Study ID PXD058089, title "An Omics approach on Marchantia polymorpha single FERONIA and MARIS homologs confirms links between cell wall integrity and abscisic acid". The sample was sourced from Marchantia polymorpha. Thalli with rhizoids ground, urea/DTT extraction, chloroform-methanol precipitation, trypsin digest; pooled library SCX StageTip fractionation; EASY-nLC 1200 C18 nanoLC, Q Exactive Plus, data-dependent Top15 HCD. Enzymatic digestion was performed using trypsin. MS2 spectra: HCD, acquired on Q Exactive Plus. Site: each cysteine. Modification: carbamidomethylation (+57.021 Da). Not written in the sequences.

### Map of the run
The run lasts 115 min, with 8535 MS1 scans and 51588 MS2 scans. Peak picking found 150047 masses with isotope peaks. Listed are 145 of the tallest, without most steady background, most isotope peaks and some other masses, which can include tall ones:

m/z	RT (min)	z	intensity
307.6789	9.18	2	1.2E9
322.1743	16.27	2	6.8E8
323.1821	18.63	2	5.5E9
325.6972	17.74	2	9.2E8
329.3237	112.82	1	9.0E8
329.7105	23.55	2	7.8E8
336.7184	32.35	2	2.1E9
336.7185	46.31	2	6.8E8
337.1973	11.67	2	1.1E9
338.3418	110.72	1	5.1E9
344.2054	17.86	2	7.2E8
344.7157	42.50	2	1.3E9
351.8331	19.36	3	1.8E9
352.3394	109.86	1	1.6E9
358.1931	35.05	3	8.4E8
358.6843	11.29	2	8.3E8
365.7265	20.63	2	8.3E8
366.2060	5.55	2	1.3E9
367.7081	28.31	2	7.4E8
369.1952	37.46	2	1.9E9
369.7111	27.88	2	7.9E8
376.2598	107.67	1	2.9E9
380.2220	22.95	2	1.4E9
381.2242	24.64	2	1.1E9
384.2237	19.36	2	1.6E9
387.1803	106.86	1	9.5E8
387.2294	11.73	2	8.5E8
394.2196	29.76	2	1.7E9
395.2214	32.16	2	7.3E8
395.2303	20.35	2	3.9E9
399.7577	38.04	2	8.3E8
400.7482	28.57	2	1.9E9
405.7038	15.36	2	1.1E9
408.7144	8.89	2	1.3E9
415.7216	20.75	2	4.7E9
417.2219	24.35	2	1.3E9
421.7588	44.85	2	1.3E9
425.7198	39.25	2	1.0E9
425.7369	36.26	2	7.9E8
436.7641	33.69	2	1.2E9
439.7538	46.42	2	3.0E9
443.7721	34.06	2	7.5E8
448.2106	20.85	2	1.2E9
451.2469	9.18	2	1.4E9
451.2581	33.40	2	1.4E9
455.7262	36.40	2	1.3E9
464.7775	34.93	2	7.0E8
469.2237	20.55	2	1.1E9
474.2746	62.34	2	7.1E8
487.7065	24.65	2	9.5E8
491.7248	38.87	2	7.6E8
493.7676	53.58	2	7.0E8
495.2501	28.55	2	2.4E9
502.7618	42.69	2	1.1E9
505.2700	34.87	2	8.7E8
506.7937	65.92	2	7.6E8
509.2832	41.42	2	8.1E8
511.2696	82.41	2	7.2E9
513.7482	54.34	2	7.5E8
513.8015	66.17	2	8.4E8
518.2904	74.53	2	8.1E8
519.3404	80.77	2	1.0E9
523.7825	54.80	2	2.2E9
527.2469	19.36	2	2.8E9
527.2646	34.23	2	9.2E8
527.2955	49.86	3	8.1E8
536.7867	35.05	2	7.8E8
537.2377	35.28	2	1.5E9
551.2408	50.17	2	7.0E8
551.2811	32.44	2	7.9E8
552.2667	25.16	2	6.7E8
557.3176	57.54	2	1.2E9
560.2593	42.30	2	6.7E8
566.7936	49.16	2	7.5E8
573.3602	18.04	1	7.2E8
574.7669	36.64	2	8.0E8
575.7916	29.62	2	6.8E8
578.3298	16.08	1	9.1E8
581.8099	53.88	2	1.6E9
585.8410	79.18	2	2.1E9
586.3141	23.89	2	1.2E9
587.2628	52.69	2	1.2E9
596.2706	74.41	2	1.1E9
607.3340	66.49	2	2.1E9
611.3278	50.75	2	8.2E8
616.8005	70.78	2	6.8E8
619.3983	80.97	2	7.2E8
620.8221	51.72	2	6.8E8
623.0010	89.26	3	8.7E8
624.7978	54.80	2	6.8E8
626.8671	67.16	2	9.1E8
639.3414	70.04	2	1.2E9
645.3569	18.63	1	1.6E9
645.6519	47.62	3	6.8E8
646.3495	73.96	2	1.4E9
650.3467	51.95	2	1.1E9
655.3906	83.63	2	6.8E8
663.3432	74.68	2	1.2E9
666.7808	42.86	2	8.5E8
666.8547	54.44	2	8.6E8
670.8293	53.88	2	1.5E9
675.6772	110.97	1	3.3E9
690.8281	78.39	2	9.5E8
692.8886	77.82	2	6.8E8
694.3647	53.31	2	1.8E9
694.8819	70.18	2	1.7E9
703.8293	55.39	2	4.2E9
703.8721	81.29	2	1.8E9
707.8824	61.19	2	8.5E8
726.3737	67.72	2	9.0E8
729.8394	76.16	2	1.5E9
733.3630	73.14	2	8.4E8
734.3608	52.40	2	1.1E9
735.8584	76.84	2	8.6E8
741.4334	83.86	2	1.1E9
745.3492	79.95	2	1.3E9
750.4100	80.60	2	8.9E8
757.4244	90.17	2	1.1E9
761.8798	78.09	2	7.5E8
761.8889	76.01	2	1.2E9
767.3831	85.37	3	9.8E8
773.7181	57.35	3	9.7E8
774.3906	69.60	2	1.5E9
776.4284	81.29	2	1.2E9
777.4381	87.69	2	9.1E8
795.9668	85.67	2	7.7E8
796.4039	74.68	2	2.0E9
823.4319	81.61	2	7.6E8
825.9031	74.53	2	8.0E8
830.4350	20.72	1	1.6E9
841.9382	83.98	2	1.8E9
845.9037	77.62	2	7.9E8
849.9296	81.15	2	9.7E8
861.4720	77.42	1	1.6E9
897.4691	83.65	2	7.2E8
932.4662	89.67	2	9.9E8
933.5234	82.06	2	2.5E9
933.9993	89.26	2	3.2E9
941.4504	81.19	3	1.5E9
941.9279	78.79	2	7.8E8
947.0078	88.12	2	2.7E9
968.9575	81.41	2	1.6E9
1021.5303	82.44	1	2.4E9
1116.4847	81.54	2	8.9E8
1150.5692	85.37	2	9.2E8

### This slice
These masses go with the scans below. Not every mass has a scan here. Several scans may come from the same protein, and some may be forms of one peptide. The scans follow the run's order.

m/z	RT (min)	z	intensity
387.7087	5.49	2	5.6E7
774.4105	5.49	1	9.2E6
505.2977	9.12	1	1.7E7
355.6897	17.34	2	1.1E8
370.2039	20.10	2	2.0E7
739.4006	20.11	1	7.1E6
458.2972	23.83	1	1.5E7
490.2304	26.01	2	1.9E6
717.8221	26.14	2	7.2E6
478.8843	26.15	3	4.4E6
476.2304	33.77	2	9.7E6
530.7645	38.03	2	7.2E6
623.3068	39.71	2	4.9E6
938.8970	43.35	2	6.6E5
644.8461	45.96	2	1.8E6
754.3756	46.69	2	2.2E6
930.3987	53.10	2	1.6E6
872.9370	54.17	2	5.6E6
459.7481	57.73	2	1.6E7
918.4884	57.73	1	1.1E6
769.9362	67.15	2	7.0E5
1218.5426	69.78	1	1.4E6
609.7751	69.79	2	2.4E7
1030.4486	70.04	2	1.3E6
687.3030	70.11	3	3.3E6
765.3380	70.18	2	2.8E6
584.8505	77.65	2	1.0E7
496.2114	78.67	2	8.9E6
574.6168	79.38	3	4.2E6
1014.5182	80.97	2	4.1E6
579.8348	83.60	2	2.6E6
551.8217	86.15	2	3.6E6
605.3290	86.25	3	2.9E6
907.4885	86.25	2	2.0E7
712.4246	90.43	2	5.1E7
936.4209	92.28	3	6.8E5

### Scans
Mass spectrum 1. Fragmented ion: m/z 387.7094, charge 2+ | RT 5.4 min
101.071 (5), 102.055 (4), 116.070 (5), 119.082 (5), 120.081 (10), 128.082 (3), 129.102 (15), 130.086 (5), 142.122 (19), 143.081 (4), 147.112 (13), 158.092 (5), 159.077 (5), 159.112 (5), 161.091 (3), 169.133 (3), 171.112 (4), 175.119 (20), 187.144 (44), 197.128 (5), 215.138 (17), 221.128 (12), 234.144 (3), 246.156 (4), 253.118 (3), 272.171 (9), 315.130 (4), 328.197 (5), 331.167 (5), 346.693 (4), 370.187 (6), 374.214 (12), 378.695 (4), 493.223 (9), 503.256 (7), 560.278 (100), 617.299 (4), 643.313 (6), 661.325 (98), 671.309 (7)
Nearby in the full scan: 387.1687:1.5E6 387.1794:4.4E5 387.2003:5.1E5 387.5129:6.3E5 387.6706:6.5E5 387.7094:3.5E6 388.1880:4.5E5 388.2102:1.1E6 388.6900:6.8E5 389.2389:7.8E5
Peptide matches:
  ITGEQAR | 99%
Fragment matches:
560.278: y5
661.325: y6
187.144: a2
175.119: y1
215.138: b2
374.214: y3
503.256: y4
643.313: y6-H2O
331.167: y6^2
197.128: b2-H2O
101.071: Imm-Q
159.077: int(TG)
158.092: y1-NH3
315.130: int(GEQ)
246.156: y2
102.055: Imm-E

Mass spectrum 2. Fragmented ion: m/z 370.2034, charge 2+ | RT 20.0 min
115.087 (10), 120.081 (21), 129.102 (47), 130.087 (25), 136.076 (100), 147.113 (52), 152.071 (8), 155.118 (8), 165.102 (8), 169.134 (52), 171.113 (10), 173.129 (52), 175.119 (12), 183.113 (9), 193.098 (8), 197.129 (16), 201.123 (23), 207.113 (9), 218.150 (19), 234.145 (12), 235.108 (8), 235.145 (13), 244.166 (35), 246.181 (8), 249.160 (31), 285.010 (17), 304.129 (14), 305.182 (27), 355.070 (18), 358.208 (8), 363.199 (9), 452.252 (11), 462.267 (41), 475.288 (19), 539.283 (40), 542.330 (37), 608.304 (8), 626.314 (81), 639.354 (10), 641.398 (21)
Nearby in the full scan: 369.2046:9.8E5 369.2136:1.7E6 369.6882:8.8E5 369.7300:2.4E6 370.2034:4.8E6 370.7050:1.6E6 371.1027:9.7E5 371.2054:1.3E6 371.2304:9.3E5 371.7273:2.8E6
Peptide matches:
  LSSFSAK | 98%
Fragment matches:
626.314: y6
147.113: y1
173.129: a2
129.102: y1-H2O
539.283: y5
305.182: y3
130.087: y1-NH3
201.123: b2
120.081: Imm-F
218.150: y2
452.252: y4
183.113: b2-H2O
608.304: y6-H2O

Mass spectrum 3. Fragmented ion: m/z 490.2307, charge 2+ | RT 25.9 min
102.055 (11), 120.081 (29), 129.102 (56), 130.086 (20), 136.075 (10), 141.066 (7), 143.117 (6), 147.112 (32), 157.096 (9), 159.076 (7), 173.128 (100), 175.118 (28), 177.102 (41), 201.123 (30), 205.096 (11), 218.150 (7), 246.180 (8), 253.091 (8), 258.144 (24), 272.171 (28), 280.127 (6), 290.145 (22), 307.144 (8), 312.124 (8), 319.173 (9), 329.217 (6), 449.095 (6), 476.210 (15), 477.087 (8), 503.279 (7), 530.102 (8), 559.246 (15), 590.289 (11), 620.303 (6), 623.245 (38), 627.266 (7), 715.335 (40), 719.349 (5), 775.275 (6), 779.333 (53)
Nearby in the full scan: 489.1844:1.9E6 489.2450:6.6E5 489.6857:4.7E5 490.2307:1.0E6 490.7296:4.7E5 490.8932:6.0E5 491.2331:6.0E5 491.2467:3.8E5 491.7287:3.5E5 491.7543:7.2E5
Peptide matches:
  SLGVM[+15.9949]ADDR | 99%
Fragment matches:
173.128: a2
129.102: int(GV-CO)
779.333: y7
715.335: y7-CH4SO
623.245: y5
201.123: b2
175.118: y1
258.144: b3
290.145: y2
559.246: y5-CH4SO
476.210: y4
157.096: int(GV)
312.124: y5^2
280.127: y5-CH4SO^2

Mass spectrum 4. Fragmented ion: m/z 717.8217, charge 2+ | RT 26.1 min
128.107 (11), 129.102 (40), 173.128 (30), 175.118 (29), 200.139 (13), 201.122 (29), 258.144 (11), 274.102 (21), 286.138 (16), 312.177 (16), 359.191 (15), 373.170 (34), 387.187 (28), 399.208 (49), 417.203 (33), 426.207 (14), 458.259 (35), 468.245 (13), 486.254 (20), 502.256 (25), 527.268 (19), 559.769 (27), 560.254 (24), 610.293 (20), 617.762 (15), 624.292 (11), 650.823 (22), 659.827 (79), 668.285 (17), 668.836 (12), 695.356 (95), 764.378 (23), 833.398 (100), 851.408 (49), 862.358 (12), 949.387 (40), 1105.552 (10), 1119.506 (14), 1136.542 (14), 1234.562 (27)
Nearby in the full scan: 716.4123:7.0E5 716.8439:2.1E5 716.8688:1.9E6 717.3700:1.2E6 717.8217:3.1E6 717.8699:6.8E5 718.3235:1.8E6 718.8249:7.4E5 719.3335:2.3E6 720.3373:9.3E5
Peptide matches:
  VTDGLSS[+79.9663]PAQSHR | 99%
Fragment matches:
695.356: y6
399.208: y3
851.408: y8-H3PO4
949.387: y8
458.259: a5
373.170: b4
173.128: a2
201.122: b2
175.118: y1
387.187: int(TDGL)
560.254: y10^2
764.378: y7-H3PO4
274.102: int(TDG)
486.254: b5
527.268: y4
668.285: y12^2
312.177: y2
286.138: int(DGL)
617.762: y11^2
1136.542: y11-H3PO4
426.207: y8-H3PO4^2
468.245: b5-H2O
668.836: prec-H3PO4^2
862.358: y7
258.144: int(GLS)

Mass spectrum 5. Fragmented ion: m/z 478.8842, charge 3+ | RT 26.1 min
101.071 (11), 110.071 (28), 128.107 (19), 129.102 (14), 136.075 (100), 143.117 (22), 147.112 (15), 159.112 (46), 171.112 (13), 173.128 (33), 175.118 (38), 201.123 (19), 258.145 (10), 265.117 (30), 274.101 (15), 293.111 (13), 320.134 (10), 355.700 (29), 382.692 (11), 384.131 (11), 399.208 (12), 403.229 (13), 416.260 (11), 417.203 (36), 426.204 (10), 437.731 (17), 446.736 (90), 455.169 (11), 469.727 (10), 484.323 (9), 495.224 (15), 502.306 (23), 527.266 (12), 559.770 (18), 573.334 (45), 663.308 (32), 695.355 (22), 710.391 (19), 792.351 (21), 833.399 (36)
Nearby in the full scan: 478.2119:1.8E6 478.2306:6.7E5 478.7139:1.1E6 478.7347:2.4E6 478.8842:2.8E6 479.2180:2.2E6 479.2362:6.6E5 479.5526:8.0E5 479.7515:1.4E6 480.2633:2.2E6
Same neutral mass as scan 4, in a different charge state and at about the same time. The peaks in common include scan 4's b2, y1, y3, y4 and y6.
Peptide matches:
  VTDGLSS[+79.9663]PAQSHR | 95%
Fragment matches:
175.118: y1
173.128: a2
110.071: Imm-H
695.355: y6
201.123: b2
527.266: y4
399.208: y3
101.071: Imm-Q
382.692: y7-H3PO4^2
426.204: y8-H3PO4^2

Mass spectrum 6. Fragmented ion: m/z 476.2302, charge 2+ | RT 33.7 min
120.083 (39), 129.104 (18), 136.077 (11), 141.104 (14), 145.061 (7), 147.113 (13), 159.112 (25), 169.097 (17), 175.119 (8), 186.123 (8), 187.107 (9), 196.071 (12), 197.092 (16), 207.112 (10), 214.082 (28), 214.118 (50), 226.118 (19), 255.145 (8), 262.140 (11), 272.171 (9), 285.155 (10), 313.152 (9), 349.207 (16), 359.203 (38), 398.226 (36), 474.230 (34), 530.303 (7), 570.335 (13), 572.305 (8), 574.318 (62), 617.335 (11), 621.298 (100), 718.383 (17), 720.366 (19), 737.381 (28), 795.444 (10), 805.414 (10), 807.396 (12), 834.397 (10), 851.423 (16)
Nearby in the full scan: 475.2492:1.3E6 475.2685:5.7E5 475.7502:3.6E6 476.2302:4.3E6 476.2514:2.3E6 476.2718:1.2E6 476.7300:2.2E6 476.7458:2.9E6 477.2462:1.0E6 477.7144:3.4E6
Peptide matches:
  GSSVFDSPR | 99%
Fragment matches:
621.298: y5
120.083: Imm-F
359.203: y3
474.230: y4
214.082: b3-H2O
720.366: y6
807.396: y7
313.152: b4-H2O
272.171: y2
255.145: y2-NH3
175.119: y1
145.061: b2

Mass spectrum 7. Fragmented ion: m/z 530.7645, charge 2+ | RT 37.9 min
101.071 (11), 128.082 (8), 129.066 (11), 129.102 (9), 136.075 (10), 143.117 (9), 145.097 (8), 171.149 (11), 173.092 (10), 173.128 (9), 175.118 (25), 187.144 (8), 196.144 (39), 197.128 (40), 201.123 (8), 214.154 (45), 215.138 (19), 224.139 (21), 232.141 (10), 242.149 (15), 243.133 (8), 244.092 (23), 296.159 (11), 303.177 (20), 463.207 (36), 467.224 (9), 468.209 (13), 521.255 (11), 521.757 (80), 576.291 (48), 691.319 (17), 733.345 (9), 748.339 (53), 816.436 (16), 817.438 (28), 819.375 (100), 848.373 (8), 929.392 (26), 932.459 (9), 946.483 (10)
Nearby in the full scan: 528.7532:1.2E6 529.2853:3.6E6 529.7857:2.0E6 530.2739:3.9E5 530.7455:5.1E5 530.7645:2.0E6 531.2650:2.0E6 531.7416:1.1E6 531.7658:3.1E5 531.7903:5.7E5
Peptide matches:
  QLAGDLCAGR | 99%
Fragment matches:
819.375: y8
521.757: prec-H2O^2
748.339: y7
576.291: y5
214.154: a2
463.207: y4
175.118: y1
244.092: int(AGD)
224.139: b2-H2O
303.177: y3
691.319: y6
242.149: b2
468.209: b5-NH3
101.071: a1
129.066: int(AG)
296.159: b3-NH3
232.141: y2
932.459: y9
467.224: b5-H2O

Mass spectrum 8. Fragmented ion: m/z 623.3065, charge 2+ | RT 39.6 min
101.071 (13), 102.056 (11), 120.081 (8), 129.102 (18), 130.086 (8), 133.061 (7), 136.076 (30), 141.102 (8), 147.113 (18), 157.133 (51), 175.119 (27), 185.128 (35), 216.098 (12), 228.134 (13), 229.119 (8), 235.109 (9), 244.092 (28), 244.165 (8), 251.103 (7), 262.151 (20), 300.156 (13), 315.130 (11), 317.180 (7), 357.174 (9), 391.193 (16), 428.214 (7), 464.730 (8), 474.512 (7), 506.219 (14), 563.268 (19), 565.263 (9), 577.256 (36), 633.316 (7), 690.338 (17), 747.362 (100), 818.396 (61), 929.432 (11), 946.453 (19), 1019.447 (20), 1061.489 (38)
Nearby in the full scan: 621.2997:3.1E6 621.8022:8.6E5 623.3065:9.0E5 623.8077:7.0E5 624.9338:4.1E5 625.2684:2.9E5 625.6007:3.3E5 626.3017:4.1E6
Peptide matches:
  ALDQAGLADESR | 99%
Fragment matches:
747.362: y7
818.396: y8
157.133: a2
1061.489: y10
577.256: y5
185.128: b2
244.092: int(DQ)
175.119: y1
262.151: y2
946.453: y9
690.338: y6
391.193: y3
506.219: y4
300.156: b3
101.071: Imm-Q
216.098: int(DQ-CO)
315.130: int(DQA)
929.432: y9-NH3
102.056: Imm-E
357.174: int(LDQ)
229.119: int(LD)
464.730: y9-H2O^2
428.214: b4

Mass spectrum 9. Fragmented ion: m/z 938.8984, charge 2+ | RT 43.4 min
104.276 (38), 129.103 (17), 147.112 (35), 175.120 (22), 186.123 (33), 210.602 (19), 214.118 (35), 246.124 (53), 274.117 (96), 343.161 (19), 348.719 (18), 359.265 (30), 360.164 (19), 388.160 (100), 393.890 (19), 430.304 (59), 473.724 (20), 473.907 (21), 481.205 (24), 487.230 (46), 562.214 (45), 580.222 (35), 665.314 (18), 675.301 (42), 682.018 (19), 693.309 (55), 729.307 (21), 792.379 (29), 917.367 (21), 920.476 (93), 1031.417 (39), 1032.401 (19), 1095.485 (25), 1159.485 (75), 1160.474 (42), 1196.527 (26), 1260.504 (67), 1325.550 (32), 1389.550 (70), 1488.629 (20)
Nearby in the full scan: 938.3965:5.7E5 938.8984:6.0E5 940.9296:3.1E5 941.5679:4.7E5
Peptide matches:
  SWNVETGANTSTM[+15.9949]SCSK via the M+1 peak | 99%
Fragment matches:
388.160: b3
274.117: b2
1159.485: y11
1389.550: y13
1260.504: y12
246.124: a2
487.230: b4
1031.417: y9
214.118: int(NV)
147.112: y1
186.123: int(NV-CO)
481.205: y4
917.367: y8
1488.629: y14
360.164: a3
343.161: int(NVE)
129.103: y1-H2O

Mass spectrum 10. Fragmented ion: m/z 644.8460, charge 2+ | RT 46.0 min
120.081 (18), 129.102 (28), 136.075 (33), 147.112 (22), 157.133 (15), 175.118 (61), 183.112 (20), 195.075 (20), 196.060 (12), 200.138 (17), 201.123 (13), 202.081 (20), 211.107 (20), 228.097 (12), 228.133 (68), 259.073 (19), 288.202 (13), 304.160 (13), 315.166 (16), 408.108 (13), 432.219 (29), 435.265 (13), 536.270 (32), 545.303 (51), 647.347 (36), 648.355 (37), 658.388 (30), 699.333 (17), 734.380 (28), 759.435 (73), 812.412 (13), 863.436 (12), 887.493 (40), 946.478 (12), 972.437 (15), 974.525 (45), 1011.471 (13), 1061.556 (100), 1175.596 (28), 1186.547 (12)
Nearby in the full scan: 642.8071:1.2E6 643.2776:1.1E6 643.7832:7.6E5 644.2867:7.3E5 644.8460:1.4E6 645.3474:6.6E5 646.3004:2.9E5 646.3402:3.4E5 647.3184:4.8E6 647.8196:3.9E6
Peptide matches:
  INSSQTLLQER | 99%
Fragment matches:
1061.556: y9
759.435: y6
228.133: b2
175.118: y1
545.303: y4
974.525: y8
887.493: y7
658.388: y5
432.219: y3
1175.596: y10
202.081: int(NS)
211.107: b2-NH3
200.138: a2
315.166: b3
304.160: y2

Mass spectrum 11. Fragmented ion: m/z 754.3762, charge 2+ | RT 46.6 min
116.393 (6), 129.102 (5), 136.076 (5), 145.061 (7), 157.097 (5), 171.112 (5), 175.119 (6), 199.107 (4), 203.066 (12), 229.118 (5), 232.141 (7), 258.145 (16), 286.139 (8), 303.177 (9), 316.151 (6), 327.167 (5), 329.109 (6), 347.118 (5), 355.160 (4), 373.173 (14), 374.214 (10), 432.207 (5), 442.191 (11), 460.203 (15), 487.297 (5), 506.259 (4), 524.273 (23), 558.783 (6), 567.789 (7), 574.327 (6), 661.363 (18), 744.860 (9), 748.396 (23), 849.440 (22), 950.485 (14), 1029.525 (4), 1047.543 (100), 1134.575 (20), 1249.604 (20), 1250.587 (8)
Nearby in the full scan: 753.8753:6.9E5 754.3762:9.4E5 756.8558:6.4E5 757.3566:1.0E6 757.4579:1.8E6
Peptide matches:
  SGLDSPTTSSSLAAGR via the M+1 peak | 99%
Fragment matches:
1047.543: y11
748.396: y8
524.273: y11^2
849.440: y9
1134.575: y12
1249.604: y13
661.363: y7
258.145: b3
460.203: b5
373.173: b4
950.485: y10
203.066: int(DS)
442.191: b5-H2O
374.214: y4
744.860: prec-H2O^2
303.177: y3
286.139: int(GLD)
567.789: y12^2
232.141: y2
145.061: b2
558.783: y12-H2O^2
574.327: y6
175.119: y1
316.151: int(LDS)
229.118: int(LD)
171.112: int(GL)
487.297: y5
432.207: a5
355.160: b4-H2O
1029.525: y11-H2O
199.107: int(PT)

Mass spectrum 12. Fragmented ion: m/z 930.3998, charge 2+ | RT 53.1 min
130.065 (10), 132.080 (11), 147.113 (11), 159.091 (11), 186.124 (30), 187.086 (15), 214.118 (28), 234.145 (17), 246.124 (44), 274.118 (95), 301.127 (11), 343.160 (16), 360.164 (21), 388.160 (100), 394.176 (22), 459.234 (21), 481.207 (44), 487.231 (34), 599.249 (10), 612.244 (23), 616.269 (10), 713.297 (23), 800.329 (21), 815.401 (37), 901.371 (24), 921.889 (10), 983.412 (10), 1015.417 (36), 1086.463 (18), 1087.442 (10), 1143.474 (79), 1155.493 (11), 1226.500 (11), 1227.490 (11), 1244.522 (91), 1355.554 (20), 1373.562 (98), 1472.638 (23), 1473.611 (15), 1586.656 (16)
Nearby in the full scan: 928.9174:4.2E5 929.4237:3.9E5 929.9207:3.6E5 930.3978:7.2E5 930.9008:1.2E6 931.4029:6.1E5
Peptide matches:
  SWNVETGANTSTMSCSK | 99%
Fragment matches:
388.160: b3
1373.562: y13
274.118: b2
1244.522: y12
1143.474: y11
246.124: a2
481.207: y4
1015.417: y9
487.231: b4
186.124: int(NV-CO)
214.118: int(NV)
901.371: y8
1472.638: y14
713.297: y6
612.244: y5
394.176: y3
800.329: y7
360.164: a3
459.234: a4
1355.554: y13-H2O
1086.463: y10
234.145: y2
343.160: int(NVE)
1586.656: y15
1227.490: y12-NH3
301.127: int(WN)
1226.500: y12-H2O
147.113: y1
159.091: Imm-W
616.269: b5
599.249: b5-NH3
921.889: prec-NH3^2

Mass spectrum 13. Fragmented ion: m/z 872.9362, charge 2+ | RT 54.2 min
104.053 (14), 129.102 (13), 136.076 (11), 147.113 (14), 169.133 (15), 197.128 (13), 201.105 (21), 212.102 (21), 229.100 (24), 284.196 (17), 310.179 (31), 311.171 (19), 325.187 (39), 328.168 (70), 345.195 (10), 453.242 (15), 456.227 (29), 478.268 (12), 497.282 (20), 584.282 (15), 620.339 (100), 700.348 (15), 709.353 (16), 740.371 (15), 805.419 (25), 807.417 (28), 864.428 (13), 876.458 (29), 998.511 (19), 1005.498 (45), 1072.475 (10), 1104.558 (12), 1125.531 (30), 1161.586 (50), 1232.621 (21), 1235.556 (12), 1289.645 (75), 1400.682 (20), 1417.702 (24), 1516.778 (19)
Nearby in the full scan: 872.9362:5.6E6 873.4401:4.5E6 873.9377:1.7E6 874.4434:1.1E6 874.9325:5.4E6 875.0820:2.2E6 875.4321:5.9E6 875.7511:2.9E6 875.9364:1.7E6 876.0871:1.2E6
Peptide matches:
  MPVQGAGVEAGQPNVYK | 99%
Fragment matches:
620.339: y5
1289.645: y13
328.168: b3
1161.586: y11
1005.498: y9
325.187: int(PVQ)
310.179: y2
1125.531: b12
456.227: b4
876.458: y8
807.417: y16^2
805.419: y7
229.100: b2
1417.702: y14
201.105: a2
212.102: int(PN)
1232.621: y12
1400.682: y14-NH3
311.171: int(PNV)
1516.778: y15
709.353: y14^2
453.242: int(PVQGA)
740.371: b8
584.282: b6
169.133: int(PV-CO)
700.348: y14-H2O^2
147.113: y1
104.053: Imm-M
129.102: y1-H2O
197.128: int(PV)
864.428: prec-NH3^2
1104.558: y10
136.076: Imm-Y

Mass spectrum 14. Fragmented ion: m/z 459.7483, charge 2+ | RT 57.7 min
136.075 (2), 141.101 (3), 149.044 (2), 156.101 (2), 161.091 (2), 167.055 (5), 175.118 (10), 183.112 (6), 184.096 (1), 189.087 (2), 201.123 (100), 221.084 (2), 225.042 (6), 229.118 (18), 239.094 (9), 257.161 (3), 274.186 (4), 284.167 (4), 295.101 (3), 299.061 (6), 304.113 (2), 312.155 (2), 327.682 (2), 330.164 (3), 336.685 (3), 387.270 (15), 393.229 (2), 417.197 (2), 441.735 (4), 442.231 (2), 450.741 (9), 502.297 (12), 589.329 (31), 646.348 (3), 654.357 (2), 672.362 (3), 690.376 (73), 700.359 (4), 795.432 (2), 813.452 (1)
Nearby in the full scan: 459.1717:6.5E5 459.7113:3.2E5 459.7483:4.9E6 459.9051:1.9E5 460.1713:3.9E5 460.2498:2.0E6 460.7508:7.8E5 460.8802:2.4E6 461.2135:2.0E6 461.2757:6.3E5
Peptide matches:
  DLTSDIVR | 99%
Fragment matches:
201.123: a2
690.376: y6
589.329: y5
229.118: b2
387.270: y3
502.297: y4
175.118: y1
450.741: prec-H2O^2
274.186: y2
330.164: b3
672.362: y6-H2O
257.161: y2-NH3
336.685: y6-H2O^2
161.091: int(TS-CO)
304.113: int(TSD)
312.155: b3-H2O
417.197: b4
189.087: int(TS)
393.229: y7-H2O^2

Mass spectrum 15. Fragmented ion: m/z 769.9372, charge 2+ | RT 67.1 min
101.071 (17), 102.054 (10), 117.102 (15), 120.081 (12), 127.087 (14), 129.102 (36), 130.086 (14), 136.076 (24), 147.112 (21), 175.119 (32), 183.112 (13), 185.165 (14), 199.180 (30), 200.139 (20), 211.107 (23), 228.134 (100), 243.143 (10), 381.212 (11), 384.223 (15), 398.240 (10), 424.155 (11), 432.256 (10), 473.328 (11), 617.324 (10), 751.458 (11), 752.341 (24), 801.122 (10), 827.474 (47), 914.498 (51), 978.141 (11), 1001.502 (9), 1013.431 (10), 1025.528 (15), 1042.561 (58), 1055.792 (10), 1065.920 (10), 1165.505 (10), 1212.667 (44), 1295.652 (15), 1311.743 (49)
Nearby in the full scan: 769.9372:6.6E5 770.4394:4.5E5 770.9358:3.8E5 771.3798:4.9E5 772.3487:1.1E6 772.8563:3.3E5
Peptide matches:
  VQVGIQSPQGISAVR | 99%
Fragment matches:
228.134: b2
1042.561: y10
914.498: y9
1311.743: y13
827.474: y8
1212.667: y12
175.119: y1
211.107: b2-NH3
200.139: a2
101.071: Imm-Q
1025.528: y10-NH3
384.223: b4
398.240: int(QVGI)
432.256: y4

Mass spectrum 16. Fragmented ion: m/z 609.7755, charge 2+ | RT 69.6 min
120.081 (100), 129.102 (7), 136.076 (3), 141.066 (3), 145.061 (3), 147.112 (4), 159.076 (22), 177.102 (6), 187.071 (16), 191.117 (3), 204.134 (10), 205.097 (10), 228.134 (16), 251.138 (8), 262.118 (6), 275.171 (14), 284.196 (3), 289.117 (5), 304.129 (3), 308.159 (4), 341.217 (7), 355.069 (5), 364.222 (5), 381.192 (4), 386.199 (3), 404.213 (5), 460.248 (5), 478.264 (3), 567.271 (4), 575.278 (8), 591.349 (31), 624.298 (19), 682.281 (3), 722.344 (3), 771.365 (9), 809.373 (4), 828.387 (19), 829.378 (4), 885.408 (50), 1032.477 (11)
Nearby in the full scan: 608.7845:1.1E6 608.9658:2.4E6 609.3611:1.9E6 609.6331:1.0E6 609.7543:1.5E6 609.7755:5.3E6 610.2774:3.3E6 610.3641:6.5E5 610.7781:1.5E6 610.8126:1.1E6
Peptide matches:
  DAFGGFGYEAGK | 99%
Fragment matches:
120.081: Imm-F
885.408: y9
159.076: a2
624.298: y6
828.387: y8
187.071: b2
275.171: y3
1032.477: y10
204.134: y2
205.097: int(FG)
771.365: y7
129.102: y1-H2O
177.102: int(FG-CO)
262.118: int(FGG)
404.213: y4
147.112: y1
567.271: y5
136.076: Imm-Y
386.199: y4-H2O

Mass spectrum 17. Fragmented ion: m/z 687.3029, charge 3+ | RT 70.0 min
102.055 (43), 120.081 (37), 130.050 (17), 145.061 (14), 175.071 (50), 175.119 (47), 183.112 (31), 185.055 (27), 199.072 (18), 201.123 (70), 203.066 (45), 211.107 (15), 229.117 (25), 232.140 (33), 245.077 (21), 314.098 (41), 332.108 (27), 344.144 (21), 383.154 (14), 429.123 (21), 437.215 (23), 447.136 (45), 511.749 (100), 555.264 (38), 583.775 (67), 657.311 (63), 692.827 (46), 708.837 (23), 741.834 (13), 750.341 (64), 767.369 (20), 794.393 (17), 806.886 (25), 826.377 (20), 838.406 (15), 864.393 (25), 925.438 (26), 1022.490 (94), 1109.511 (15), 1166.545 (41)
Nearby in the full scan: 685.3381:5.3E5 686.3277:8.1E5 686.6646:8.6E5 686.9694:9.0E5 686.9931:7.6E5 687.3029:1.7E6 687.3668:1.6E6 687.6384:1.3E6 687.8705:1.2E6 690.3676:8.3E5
Peptide matches:
  DSEDLDAFGSPSASKDFDR via the M+1 peak | 99%
Fragment matches:
511.749: y9^2
1022.490: y9
201.123: int(DL-CO)
583.775: y11^2
750.341: y14^2
657.311: y12^2
175.071: a2
175.119: y1
692.827: y13^2
447.136: b4
203.066: b2
102.055: Imm-E
314.098: b3-H2O
1166.545: y11
555.264: y10^2
120.081: Imm-F
185.055: b2-H2O
332.108: b3
925.438: y8
864.393: y16^2
229.117: int(DL)
806.886: y15^2
437.215: y3
344.144: int(DLD)
245.077: int(ED)
429.123: b4-H2O
767.369: y6
838.406: y7
145.061: int(GS)
741.834: y14-NH3^2

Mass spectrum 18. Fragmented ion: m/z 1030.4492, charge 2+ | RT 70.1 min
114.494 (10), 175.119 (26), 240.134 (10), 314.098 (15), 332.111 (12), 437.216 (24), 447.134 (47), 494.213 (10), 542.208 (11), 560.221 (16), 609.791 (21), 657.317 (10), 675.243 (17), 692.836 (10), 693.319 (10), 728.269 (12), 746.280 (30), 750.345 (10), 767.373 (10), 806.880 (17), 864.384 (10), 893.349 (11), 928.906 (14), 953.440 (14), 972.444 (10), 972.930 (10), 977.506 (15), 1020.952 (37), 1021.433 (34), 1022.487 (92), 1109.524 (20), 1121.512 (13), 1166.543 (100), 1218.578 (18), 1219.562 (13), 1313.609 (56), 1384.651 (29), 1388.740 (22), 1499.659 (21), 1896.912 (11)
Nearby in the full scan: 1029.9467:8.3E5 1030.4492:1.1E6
Peptide matches:
  DSEDLDAFGSPSASKDFDR via the M+1 peak | 99%
Fragment matches:
1166.543: y11
1022.487: y9
1313.609: y12
447.134: b4
1020.952: prec-H2O^2
1021.433: prec-NH3^2
746.280: b7
1384.651: y13
175.119: y1
437.216: y3
1499.659: y14
1109.524: y10
675.243: b6
806.880: y15^2
560.221: b5
314.098: b3-H2O
928.906: y17^2
332.111: b3
728.269: b7-H2O
893.349: b8
542.208: b5-H2O
657.317: y12^2
692.836: y13^2
972.444: y18^2
750.345: y14^2
767.373: y6
864.384: y16^2

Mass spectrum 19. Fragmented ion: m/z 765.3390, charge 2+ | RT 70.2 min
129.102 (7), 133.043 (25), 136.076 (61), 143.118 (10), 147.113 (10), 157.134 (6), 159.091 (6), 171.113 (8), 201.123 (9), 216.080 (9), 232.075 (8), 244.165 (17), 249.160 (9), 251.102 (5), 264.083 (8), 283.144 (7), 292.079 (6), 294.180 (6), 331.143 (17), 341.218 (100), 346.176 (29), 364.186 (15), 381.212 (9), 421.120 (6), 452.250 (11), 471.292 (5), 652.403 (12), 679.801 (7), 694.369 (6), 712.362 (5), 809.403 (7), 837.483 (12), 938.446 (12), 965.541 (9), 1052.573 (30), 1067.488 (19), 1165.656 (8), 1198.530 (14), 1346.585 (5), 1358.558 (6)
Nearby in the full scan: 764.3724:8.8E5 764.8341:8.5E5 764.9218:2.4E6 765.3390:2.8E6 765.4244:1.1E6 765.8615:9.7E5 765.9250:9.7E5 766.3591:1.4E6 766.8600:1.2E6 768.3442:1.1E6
Peptide matches:
  VACMEEDEIASFK via the M+1 peak | 99%
Fragment matches:
133.043: Imm-C(cam)
1067.488: y9
331.143: b3
364.186: y3-NH3
1198.530: y10
938.446: y8
452.250: y4
147.113: y1
143.118: a2
381.212: y3
171.113: b2
809.403: y7
129.102: y1-H2O
421.120: int(CME)
694.369: y6
294.180: y2
1358.558: y11

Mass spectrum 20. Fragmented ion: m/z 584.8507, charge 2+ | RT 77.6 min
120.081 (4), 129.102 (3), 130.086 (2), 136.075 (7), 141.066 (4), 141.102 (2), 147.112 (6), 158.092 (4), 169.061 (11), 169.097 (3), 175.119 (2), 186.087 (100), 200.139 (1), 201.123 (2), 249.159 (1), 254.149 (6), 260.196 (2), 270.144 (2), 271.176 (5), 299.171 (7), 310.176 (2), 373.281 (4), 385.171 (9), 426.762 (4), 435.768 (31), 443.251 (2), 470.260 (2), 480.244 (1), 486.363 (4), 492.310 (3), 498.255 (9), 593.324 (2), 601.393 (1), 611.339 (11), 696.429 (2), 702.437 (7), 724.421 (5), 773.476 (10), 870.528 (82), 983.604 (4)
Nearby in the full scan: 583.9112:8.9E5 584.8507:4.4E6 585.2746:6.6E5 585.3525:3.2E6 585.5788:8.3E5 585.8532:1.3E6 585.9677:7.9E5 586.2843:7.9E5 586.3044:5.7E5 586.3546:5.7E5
Peptide matches:
  ANIPATDILLK | 99%
Fragment matches:
186.087: b2
870.528: y8
435.768: y8^2
169.061: b2-NH3
611.339: int(PATDIL)
773.476: y7
498.255: int(PATDI)
385.171: int(PATD)
299.171: b3
702.437: y6
147.112: y1
271.176: a3
486.363: y4
158.092: a2
373.281: y3
983.604: y9
426.762: y8-H2O^2
169.097: int(PA)
129.102: y1-H2O
492.310: y9^2
130.086: y1-NH3
260.196: y2
141.102: int(PA-CO)
270.144: int(PAT)
443.251: int(TDIL)
601.393: y5

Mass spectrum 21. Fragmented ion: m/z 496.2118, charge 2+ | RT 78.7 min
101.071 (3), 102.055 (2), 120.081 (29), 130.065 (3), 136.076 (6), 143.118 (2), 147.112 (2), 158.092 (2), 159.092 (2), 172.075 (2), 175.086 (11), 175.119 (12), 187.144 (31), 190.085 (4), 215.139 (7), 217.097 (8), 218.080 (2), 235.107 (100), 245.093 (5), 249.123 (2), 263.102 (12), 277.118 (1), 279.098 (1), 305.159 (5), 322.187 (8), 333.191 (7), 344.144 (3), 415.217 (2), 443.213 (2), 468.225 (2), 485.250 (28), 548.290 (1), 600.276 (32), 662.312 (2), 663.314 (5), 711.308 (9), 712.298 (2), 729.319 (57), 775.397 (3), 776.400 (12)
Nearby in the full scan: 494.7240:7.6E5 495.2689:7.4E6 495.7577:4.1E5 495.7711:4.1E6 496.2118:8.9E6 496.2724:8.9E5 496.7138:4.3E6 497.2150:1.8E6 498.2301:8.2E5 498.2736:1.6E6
Peptide matches:
  DFEDYFR | 99%
Fragment matches:
235.107: a2
729.319: y5
600.276: y4
120.081: Imm-F
485.250: y3
175.119: y1
263.102: b2
711.308: y5-H2O
322.187: y2
136.076: Imm-Y
305.159: y2-NH3
245.093: b2-H2O
712.298: y5-NH3
249.123: int(FE-CO)
158.092: y1-NH3
102.055: Imm-E
468.225: y3-NH3
279.098: int(DY)
277.118: int(FE)

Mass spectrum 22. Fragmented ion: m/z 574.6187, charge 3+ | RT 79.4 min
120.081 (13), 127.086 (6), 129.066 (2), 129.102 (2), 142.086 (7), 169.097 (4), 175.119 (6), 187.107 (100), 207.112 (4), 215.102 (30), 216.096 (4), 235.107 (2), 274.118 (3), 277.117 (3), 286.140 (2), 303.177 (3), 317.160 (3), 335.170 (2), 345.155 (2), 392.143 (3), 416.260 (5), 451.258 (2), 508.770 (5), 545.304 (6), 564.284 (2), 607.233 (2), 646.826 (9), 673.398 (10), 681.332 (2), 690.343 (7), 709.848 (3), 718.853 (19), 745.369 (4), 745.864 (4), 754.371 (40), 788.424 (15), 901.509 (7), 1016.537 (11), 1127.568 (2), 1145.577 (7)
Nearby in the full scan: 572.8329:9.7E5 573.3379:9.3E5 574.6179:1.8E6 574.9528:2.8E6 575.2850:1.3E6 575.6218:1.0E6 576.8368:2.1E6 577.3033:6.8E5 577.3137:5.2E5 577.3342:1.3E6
Peptide matches:
  DVAGSFEDIDKEIQR | 99%
Fragment matches:
187.107: a2
754.371: y13^2
215.102: b2
718.853: y12^2
788.424: y6
120.081: Imm-F
1016.537: y8
673.398: y5
646.826: y10^2
1145.577: y9
901.509: y7
690.343: y11^2
175.119: y1
545.304: y4
416.260: y3
508.770: y8^2
216.096: int(AGS)
745.864: y13-NH3^2
745.369: y13-H2O^2
207.112: int(SF-CO)
277.117: int(FE)
709.848: y12-H2O^2
303.177: y2
392.143: int(FED)
129.066: int(AG)
681.332: y11-H2O^2
286.140: b3
451.258: y7^2
564.284: y9-H2O^2
235.107: int(SF)
1127.568: y9-H2O

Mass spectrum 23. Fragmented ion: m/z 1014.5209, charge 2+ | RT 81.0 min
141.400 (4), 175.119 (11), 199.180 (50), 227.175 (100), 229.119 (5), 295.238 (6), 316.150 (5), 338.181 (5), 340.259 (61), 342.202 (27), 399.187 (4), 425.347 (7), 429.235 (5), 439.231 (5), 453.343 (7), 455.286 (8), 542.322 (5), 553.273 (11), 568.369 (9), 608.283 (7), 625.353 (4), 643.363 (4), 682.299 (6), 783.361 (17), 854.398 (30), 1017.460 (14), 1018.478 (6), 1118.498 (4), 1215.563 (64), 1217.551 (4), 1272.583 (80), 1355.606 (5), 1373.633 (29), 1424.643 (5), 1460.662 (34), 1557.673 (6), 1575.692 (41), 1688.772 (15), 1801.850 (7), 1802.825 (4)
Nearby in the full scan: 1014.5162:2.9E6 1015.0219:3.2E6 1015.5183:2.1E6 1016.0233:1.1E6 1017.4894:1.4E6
Peptide matches:
  LILLDSTGPTYATENTYR | 99%
Fragment matches:
227.175: b2
1272.583: y11
1215.563: y10
340.259: b3
199.180: a2
1575.692: y14
1460.662: y13
854.398: y7
1373.633: y12
342.202: int(LLD)
783.361: y6
1688.772: y15
1017.460: y8
553.273: y4
175.119: y1
568.369: b5
455.286: int(ILLD)
453.343: b4
425.347: a4
1801.850: y16
608.283: y10^2
1557.673: y14-H2O
229.119: int(LD)
429.235: int(LLDS)
439.231: y3
338.181: y2
316.150: int(LDS)

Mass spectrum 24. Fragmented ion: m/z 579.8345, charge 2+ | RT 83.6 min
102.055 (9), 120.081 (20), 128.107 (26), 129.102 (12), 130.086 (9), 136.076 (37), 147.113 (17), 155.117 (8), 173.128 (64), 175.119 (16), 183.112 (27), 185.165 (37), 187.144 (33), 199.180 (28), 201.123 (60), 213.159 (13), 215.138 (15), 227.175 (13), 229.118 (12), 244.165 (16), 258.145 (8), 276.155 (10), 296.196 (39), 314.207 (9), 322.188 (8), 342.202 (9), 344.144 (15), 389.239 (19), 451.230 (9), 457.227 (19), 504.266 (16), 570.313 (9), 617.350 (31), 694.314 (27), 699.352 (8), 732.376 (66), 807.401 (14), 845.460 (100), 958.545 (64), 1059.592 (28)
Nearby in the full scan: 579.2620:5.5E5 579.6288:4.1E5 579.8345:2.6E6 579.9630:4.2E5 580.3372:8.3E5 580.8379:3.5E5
Peptide matches:
  VTILDLDLEK | 99%
Fragment matches:
845.460: y7
732.376: y6
958.545: y8
173.128: a2
201.123: b2
296.196: b3-H2O
187.144: int(TI-CO)
617.350: y5
1059.592: y9
199.180: int(IL-CO)
183.112: b2-H2O
389.239: y3
457.227: int(LDLD)
147.113: y1
504.266: y4
344.144: int(DLD)
215.138: int(TI)
227.175: int(IL)
129.102: y1-H2O
229.118: int(LD)
276.155: y2
342.202: int(ILD)
102.055: Imm-E
314.207: b3
130.086: y1-NH3
258.145: y2-H2O

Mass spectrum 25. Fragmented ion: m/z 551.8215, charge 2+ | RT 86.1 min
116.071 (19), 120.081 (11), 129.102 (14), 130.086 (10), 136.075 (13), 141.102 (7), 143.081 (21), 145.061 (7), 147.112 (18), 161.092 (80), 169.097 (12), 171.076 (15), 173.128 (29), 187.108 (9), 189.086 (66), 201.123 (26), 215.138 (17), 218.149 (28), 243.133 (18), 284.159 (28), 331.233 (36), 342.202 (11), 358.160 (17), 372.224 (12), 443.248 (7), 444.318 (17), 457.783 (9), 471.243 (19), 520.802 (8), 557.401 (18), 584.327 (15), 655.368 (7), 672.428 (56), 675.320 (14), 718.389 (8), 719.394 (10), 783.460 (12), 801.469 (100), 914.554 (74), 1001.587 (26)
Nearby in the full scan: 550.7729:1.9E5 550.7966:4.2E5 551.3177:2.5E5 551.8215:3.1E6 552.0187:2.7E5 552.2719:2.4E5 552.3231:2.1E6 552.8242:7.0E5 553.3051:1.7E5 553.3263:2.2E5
Peptide matches:
  TSLEDLLLAK | 99%
Fragment matches:
801.469: y7
161.092: a2
914.554: y8
189.086: b2
672.428: y6
331.233: y3
218.149: y2
284.159: b3-H2O
201.123: y2-NH3
1001.587: y9
471.243: int(LEDL)
557.401: y5
147.112: y1
243.133: int(LE)
444.318: y4
358.160: int(LED)
215.138: int(LE-CO)
171.076: b2-H2O
129.102: y1-H2O
783.460: y7-H2O
342.202: int(DLL)
130.086: y1-NH3
457.783: y8^2

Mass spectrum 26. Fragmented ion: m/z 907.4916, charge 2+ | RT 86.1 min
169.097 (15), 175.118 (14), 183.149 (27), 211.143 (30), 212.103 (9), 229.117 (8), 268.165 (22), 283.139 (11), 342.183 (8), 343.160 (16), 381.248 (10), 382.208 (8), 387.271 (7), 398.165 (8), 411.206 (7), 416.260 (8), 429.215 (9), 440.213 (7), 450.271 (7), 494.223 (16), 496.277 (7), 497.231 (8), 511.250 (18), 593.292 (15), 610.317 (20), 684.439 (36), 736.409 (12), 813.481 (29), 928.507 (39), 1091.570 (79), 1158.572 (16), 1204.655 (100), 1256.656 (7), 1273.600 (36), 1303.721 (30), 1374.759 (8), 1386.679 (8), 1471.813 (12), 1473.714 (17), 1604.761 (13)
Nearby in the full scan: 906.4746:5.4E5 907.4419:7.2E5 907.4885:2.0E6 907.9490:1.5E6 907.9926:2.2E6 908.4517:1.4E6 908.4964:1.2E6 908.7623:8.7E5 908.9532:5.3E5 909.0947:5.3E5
Peptide matches:
  LDNPAVLYDEPSILVR | 99%
Fragment matches:
1204.655: y10
1091.570: y9
928.507: y8
684.439: y6
1303.721: y11
813.481: y7
268.165: int(PAV)
610.317: b6
511.250: b5
343.160: b3
494.223: b5-NH3
593.292: b6-NH3
169.097: int(PA)
175.118: y1
736.409: y13^2
1471.813: y13
283.139: int(NPA)
381.248: int(PAVL)
212.103: int(NP)
382.208: int(NPAV)
229.117: b2
398.165: int(DNPA)
1374.759: y12
387.271: y3
440.213: b4

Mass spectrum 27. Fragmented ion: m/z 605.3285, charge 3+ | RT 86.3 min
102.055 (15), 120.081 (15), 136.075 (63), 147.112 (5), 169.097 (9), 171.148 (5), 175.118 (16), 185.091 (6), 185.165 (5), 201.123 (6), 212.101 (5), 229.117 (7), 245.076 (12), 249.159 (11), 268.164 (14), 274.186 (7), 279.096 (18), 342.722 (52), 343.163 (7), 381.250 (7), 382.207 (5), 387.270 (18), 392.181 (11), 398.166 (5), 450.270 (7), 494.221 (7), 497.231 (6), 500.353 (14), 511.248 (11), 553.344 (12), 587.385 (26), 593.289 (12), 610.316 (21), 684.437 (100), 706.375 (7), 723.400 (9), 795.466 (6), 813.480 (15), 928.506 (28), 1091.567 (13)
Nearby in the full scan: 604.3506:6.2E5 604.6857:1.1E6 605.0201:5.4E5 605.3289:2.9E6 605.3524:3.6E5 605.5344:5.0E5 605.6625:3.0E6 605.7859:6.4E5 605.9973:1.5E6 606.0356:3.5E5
Same neutral mass as scan 26, in a different charge state and at about the same time. Recurring here: scan 26's b5, b6, y1, y3, y6, y7, y8 and y9.
Peptide matches:
  LDNPAVLYDEPSILVR | 99%
Fragment matches:
684.437: y6
136.075: Imm-Y
342.722: y6^2
928.506: y8
587.385: y5
610.316: b6
387.270: y3
279.096: int(YD)
175.118: y1
813.480: y7
102.055: Imm-E
500.353: y4
268.164: int(PAV)
1091.567: y9
245.076: int(DE)
593.289: b6-NH3
392.181: int(LYD)
511.248: b5
169.097: int(PA)
723.400: b7
343.163: b3
706.375: b7-NH3
274.186: y2
229.117: b2
381.250: int(PAVL)
494.221: b5-NH3
795.466: y7-H2O
185.091: int(PS)
201.123: a2
398.166: int(DNPA)
382.207: int(NPAV)
212.101: int(NP)

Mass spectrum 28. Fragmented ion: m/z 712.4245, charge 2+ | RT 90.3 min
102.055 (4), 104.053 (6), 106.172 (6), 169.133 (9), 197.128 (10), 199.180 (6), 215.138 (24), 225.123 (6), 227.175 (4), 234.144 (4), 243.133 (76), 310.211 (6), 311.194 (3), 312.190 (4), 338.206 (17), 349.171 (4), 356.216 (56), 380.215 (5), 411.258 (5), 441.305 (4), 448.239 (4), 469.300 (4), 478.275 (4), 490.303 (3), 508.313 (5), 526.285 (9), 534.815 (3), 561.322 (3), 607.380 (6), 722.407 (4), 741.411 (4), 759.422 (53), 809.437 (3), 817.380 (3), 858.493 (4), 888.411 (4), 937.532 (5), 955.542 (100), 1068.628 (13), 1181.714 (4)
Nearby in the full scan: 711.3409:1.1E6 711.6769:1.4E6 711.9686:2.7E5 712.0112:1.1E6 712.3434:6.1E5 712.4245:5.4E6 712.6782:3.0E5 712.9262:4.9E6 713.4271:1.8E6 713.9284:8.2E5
Peptide matches:
  ELLLPVPTLVDSK | 99%
Fragment matches:
955.542: y9
243.133: b2
356.216: b3
759.422: y7
215.138: a2
338.206: b3-H2O
1068.628: y10
197.128: int(PV)
526.285: int(PTLVD)
169.133: int(PV-CO)
225.123: b2-H2O
607.380: int(PVPTLV)
310.211: int(LPV)
199.180: int(LL-CO)
411.258: int(VPTL)
508.313: int(PVPTL)
937.532: y9-H2O
380.215: y7^2
858.493: y8
227.175: int(LL)
234.144: y2
741.411: y7-H2O
1181.714: y11
349.171: y3
312.190: int(PTL)
478.275: y9^2
448.239: y4
469.300: b4
102.055: a1
441.305: a4
561.322: y5
534.815: y10^2

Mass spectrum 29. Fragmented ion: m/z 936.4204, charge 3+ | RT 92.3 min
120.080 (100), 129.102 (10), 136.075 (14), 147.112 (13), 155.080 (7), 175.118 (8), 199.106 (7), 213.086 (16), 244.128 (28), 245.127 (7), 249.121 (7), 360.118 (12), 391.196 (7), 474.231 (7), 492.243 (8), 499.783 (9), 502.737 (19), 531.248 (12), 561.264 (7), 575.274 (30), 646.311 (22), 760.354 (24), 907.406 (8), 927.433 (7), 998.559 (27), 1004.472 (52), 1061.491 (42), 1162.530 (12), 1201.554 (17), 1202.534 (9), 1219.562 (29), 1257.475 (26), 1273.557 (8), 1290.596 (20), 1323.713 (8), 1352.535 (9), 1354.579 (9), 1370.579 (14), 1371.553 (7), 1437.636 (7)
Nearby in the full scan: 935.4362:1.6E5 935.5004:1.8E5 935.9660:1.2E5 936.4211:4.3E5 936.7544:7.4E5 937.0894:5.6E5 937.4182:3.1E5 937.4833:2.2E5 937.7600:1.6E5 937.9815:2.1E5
Peptide matches:
  SGVFTSFDEGDDLFAGTGPFNAGNQEK | 99%
Fragment matches:
120.080: Imm-F
1004.472: y9
1061.491: y10
575.274: y5
1219.562: y12
244.128: b3
1257.475: b12
760.354: y7
646.311: y6
1290.596: y13
502.737: y9^2
1201.554: y12-H2O
1370.579: b13
147.112: y1
531.248: y10^2
1162.530: y11
129.102: y1-H2O
1202.534: y12-NH3
492.243: b5
1273.557: y13-NH3
907.406: y26^3
155.080: int(GP)
391.196: b4
245.127: int(PF)
561.264: b6-H2O
249.121: int(FT)
474.231: b5-H2O

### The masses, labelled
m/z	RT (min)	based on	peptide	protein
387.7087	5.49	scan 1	ITGEQAR	Uncharacterized protein (A0AAF6ATE6)
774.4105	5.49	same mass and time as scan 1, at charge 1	ITGEQAR	Uncharacterized protein (A0AAF6ATE6)
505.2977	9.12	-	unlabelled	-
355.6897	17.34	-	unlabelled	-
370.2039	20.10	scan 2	LSSFSAK	Histone deacetylase domain-containing protein (A0AAF6AKA0)
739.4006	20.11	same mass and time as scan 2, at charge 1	LSSFSAK	Histone deacetylase domain-containing protein (A0AAF6AKA0)
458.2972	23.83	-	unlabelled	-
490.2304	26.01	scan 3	SLGVM[+15.9949]ADDR	Uncharacterized protein (A0AAF6BJH9)
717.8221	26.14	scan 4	VTDGLSS[+79.9663]PAQSHR	Uncharacterized protein (A0AAF6ATE6)
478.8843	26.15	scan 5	VTDGLSS[+79.9663]PAQSHR	Uncharacterized protein (A0AAF6ATE6)
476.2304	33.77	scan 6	GSSVFDSPR	Uncharacterized protein (A0AAF6ATE6)
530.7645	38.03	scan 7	QLAGDLCAGR	Histone deacetylase domain-containing protein (A0AAF6AKA0)
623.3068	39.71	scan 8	ALDQAGLADESR	Histone deacetylase domain-containing protein (A0AAF6AKA0)
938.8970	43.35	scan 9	SWNVETGANTSTM[+15.9949]SCSK via the M+1 peak	Ribosome biogenesis protein WDR12 homolog (A0A176VE62)
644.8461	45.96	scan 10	INSSQTLLQER	PX domain-containing protein (A0A176WEP0)
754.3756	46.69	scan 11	SGLDSPTTSSSLAAGR via the M+1 peak	Uncharacterized protein (A0AAF6ATE6)
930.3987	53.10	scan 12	SWNVETGANTSTMSCSK	Ribosome biogenesis protein WDR12 homolog (A0A176VE62)
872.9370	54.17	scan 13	MPVQGAGVEAGQPNVYK	Uncharacterized protein (A0AAF6ATE6)
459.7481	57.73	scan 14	DLTSDIVR	Uncharacterized protein (A0AAF6ATE6)
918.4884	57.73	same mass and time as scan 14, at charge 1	DLTSDIVR	Uncharacterized protein (A0AAF6ATE6)
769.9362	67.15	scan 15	VQVGIQSPQGISAVR	PX domain-containing protein (A0A176WEP0)
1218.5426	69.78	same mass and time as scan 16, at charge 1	DAFGGFGYEAGK	Uncharacterized protein (A0AAF6ATE6)
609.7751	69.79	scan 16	DAFGGFGYEAGK	Uncharacterized protein (A0AAF6ATE6)
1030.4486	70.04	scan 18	DSEDLDAFGSPSASKDFDR via the M+1 peak	Uncharacterized protein (A0AAF6ATE6)
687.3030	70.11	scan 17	DSEDLDAFGSPSASKDFDR via the M+1 peak	Uncharacterized protein (A0AAF6ATE6)
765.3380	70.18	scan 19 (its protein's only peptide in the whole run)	VACMEEDEIASFK via the M+1 peak	SET domain-containing protein (A0AAF6BXE5) (rests on one peptide)
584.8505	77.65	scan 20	ANIPATDILLK	Phospholipase D (A0A2R6W160)
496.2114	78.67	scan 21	DFEDYFR	Uncharacterized protein (A0AAF6ATE6)
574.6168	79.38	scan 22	DVAGSFEDIDKEIQR	Uncharacterized protein (A0AAF6BJH9)
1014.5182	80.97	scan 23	LILLDSTGPTYATENTYR	Histone deacetylase domain-containing protein (A0AAF6AKA0)
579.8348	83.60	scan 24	VTILDLDLEK	Phospholipase D (A0A2R6W160)
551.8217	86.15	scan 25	TSLEDLLLAK	Ribosome biogenesis protein WDR12 homolog (A0A176VE62)
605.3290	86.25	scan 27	LDNPAVLYDEPSILVR	Histone deacetylase domain-containing protein (A0AAF6AKA0)
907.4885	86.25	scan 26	LDNPAVLYDEPSILVR	Histone deacetylase domain-containing protein (A0AAF6AKA0)
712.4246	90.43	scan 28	ELLLPVPTLVDSK	Histone deacetylase domain-containing protein (A0AAF6AKA0)
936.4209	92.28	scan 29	SGVFTSFDEGDDLFAGTGPFNAGNQEK	Uncharacterized protein (A0AAF6ATE6)

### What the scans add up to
- Scans 1, 4, 5, 6, 11, 13, 14, 16, 17, 18, 21 and 29: 10 peptides of Uncharacterized protein (Mp_1g23280, A0AAF6ATE6). These scans cover residues 6-12, 76-83, 219-230, 379-385, 509-525, 806-821, 953-965, 974-992, 1005-1013 and 1099-1125 of its 1135 residues.
- Scans 2, 7, 8, 23, 26, 27 and 28: 6 peptides of Histone deacetylase domain-containing protein (Mp_1g01300, A0AAF6AKA0). These scans cover residues 54-60, 91-103, 132-143, 185-202, 391-400 and 435-450 of its 462 residues.
- Scans 3 and 22: 2 peptides of Uncharacterized protein (Mp_5g17910, A0AAF6BJH9). These scans cover residues 126-134 and 391-405 of its 449 residues.
- Scans 9, 12 and 25: 2 peptides of Ribosome biogenesis protein WDR12 homolog (AXG93_1944s1030, A0A176VE62). These scans cover residues 74-83 and 320-336 of its 457 residues.
- Scans 10 and 15: 2 peptides of PX domain-containing protein (AXG93_4031s1110, A0A176WEP0). These scans cover residues 76-90 and 127-137 of its 776 residues.
- Scans 20 and 24: 2 peptides of Phospholipase D (MARPO_0191s0011, A0A2R6W160). These scans cover residues 17-26 and 98-108 of its 803 residues.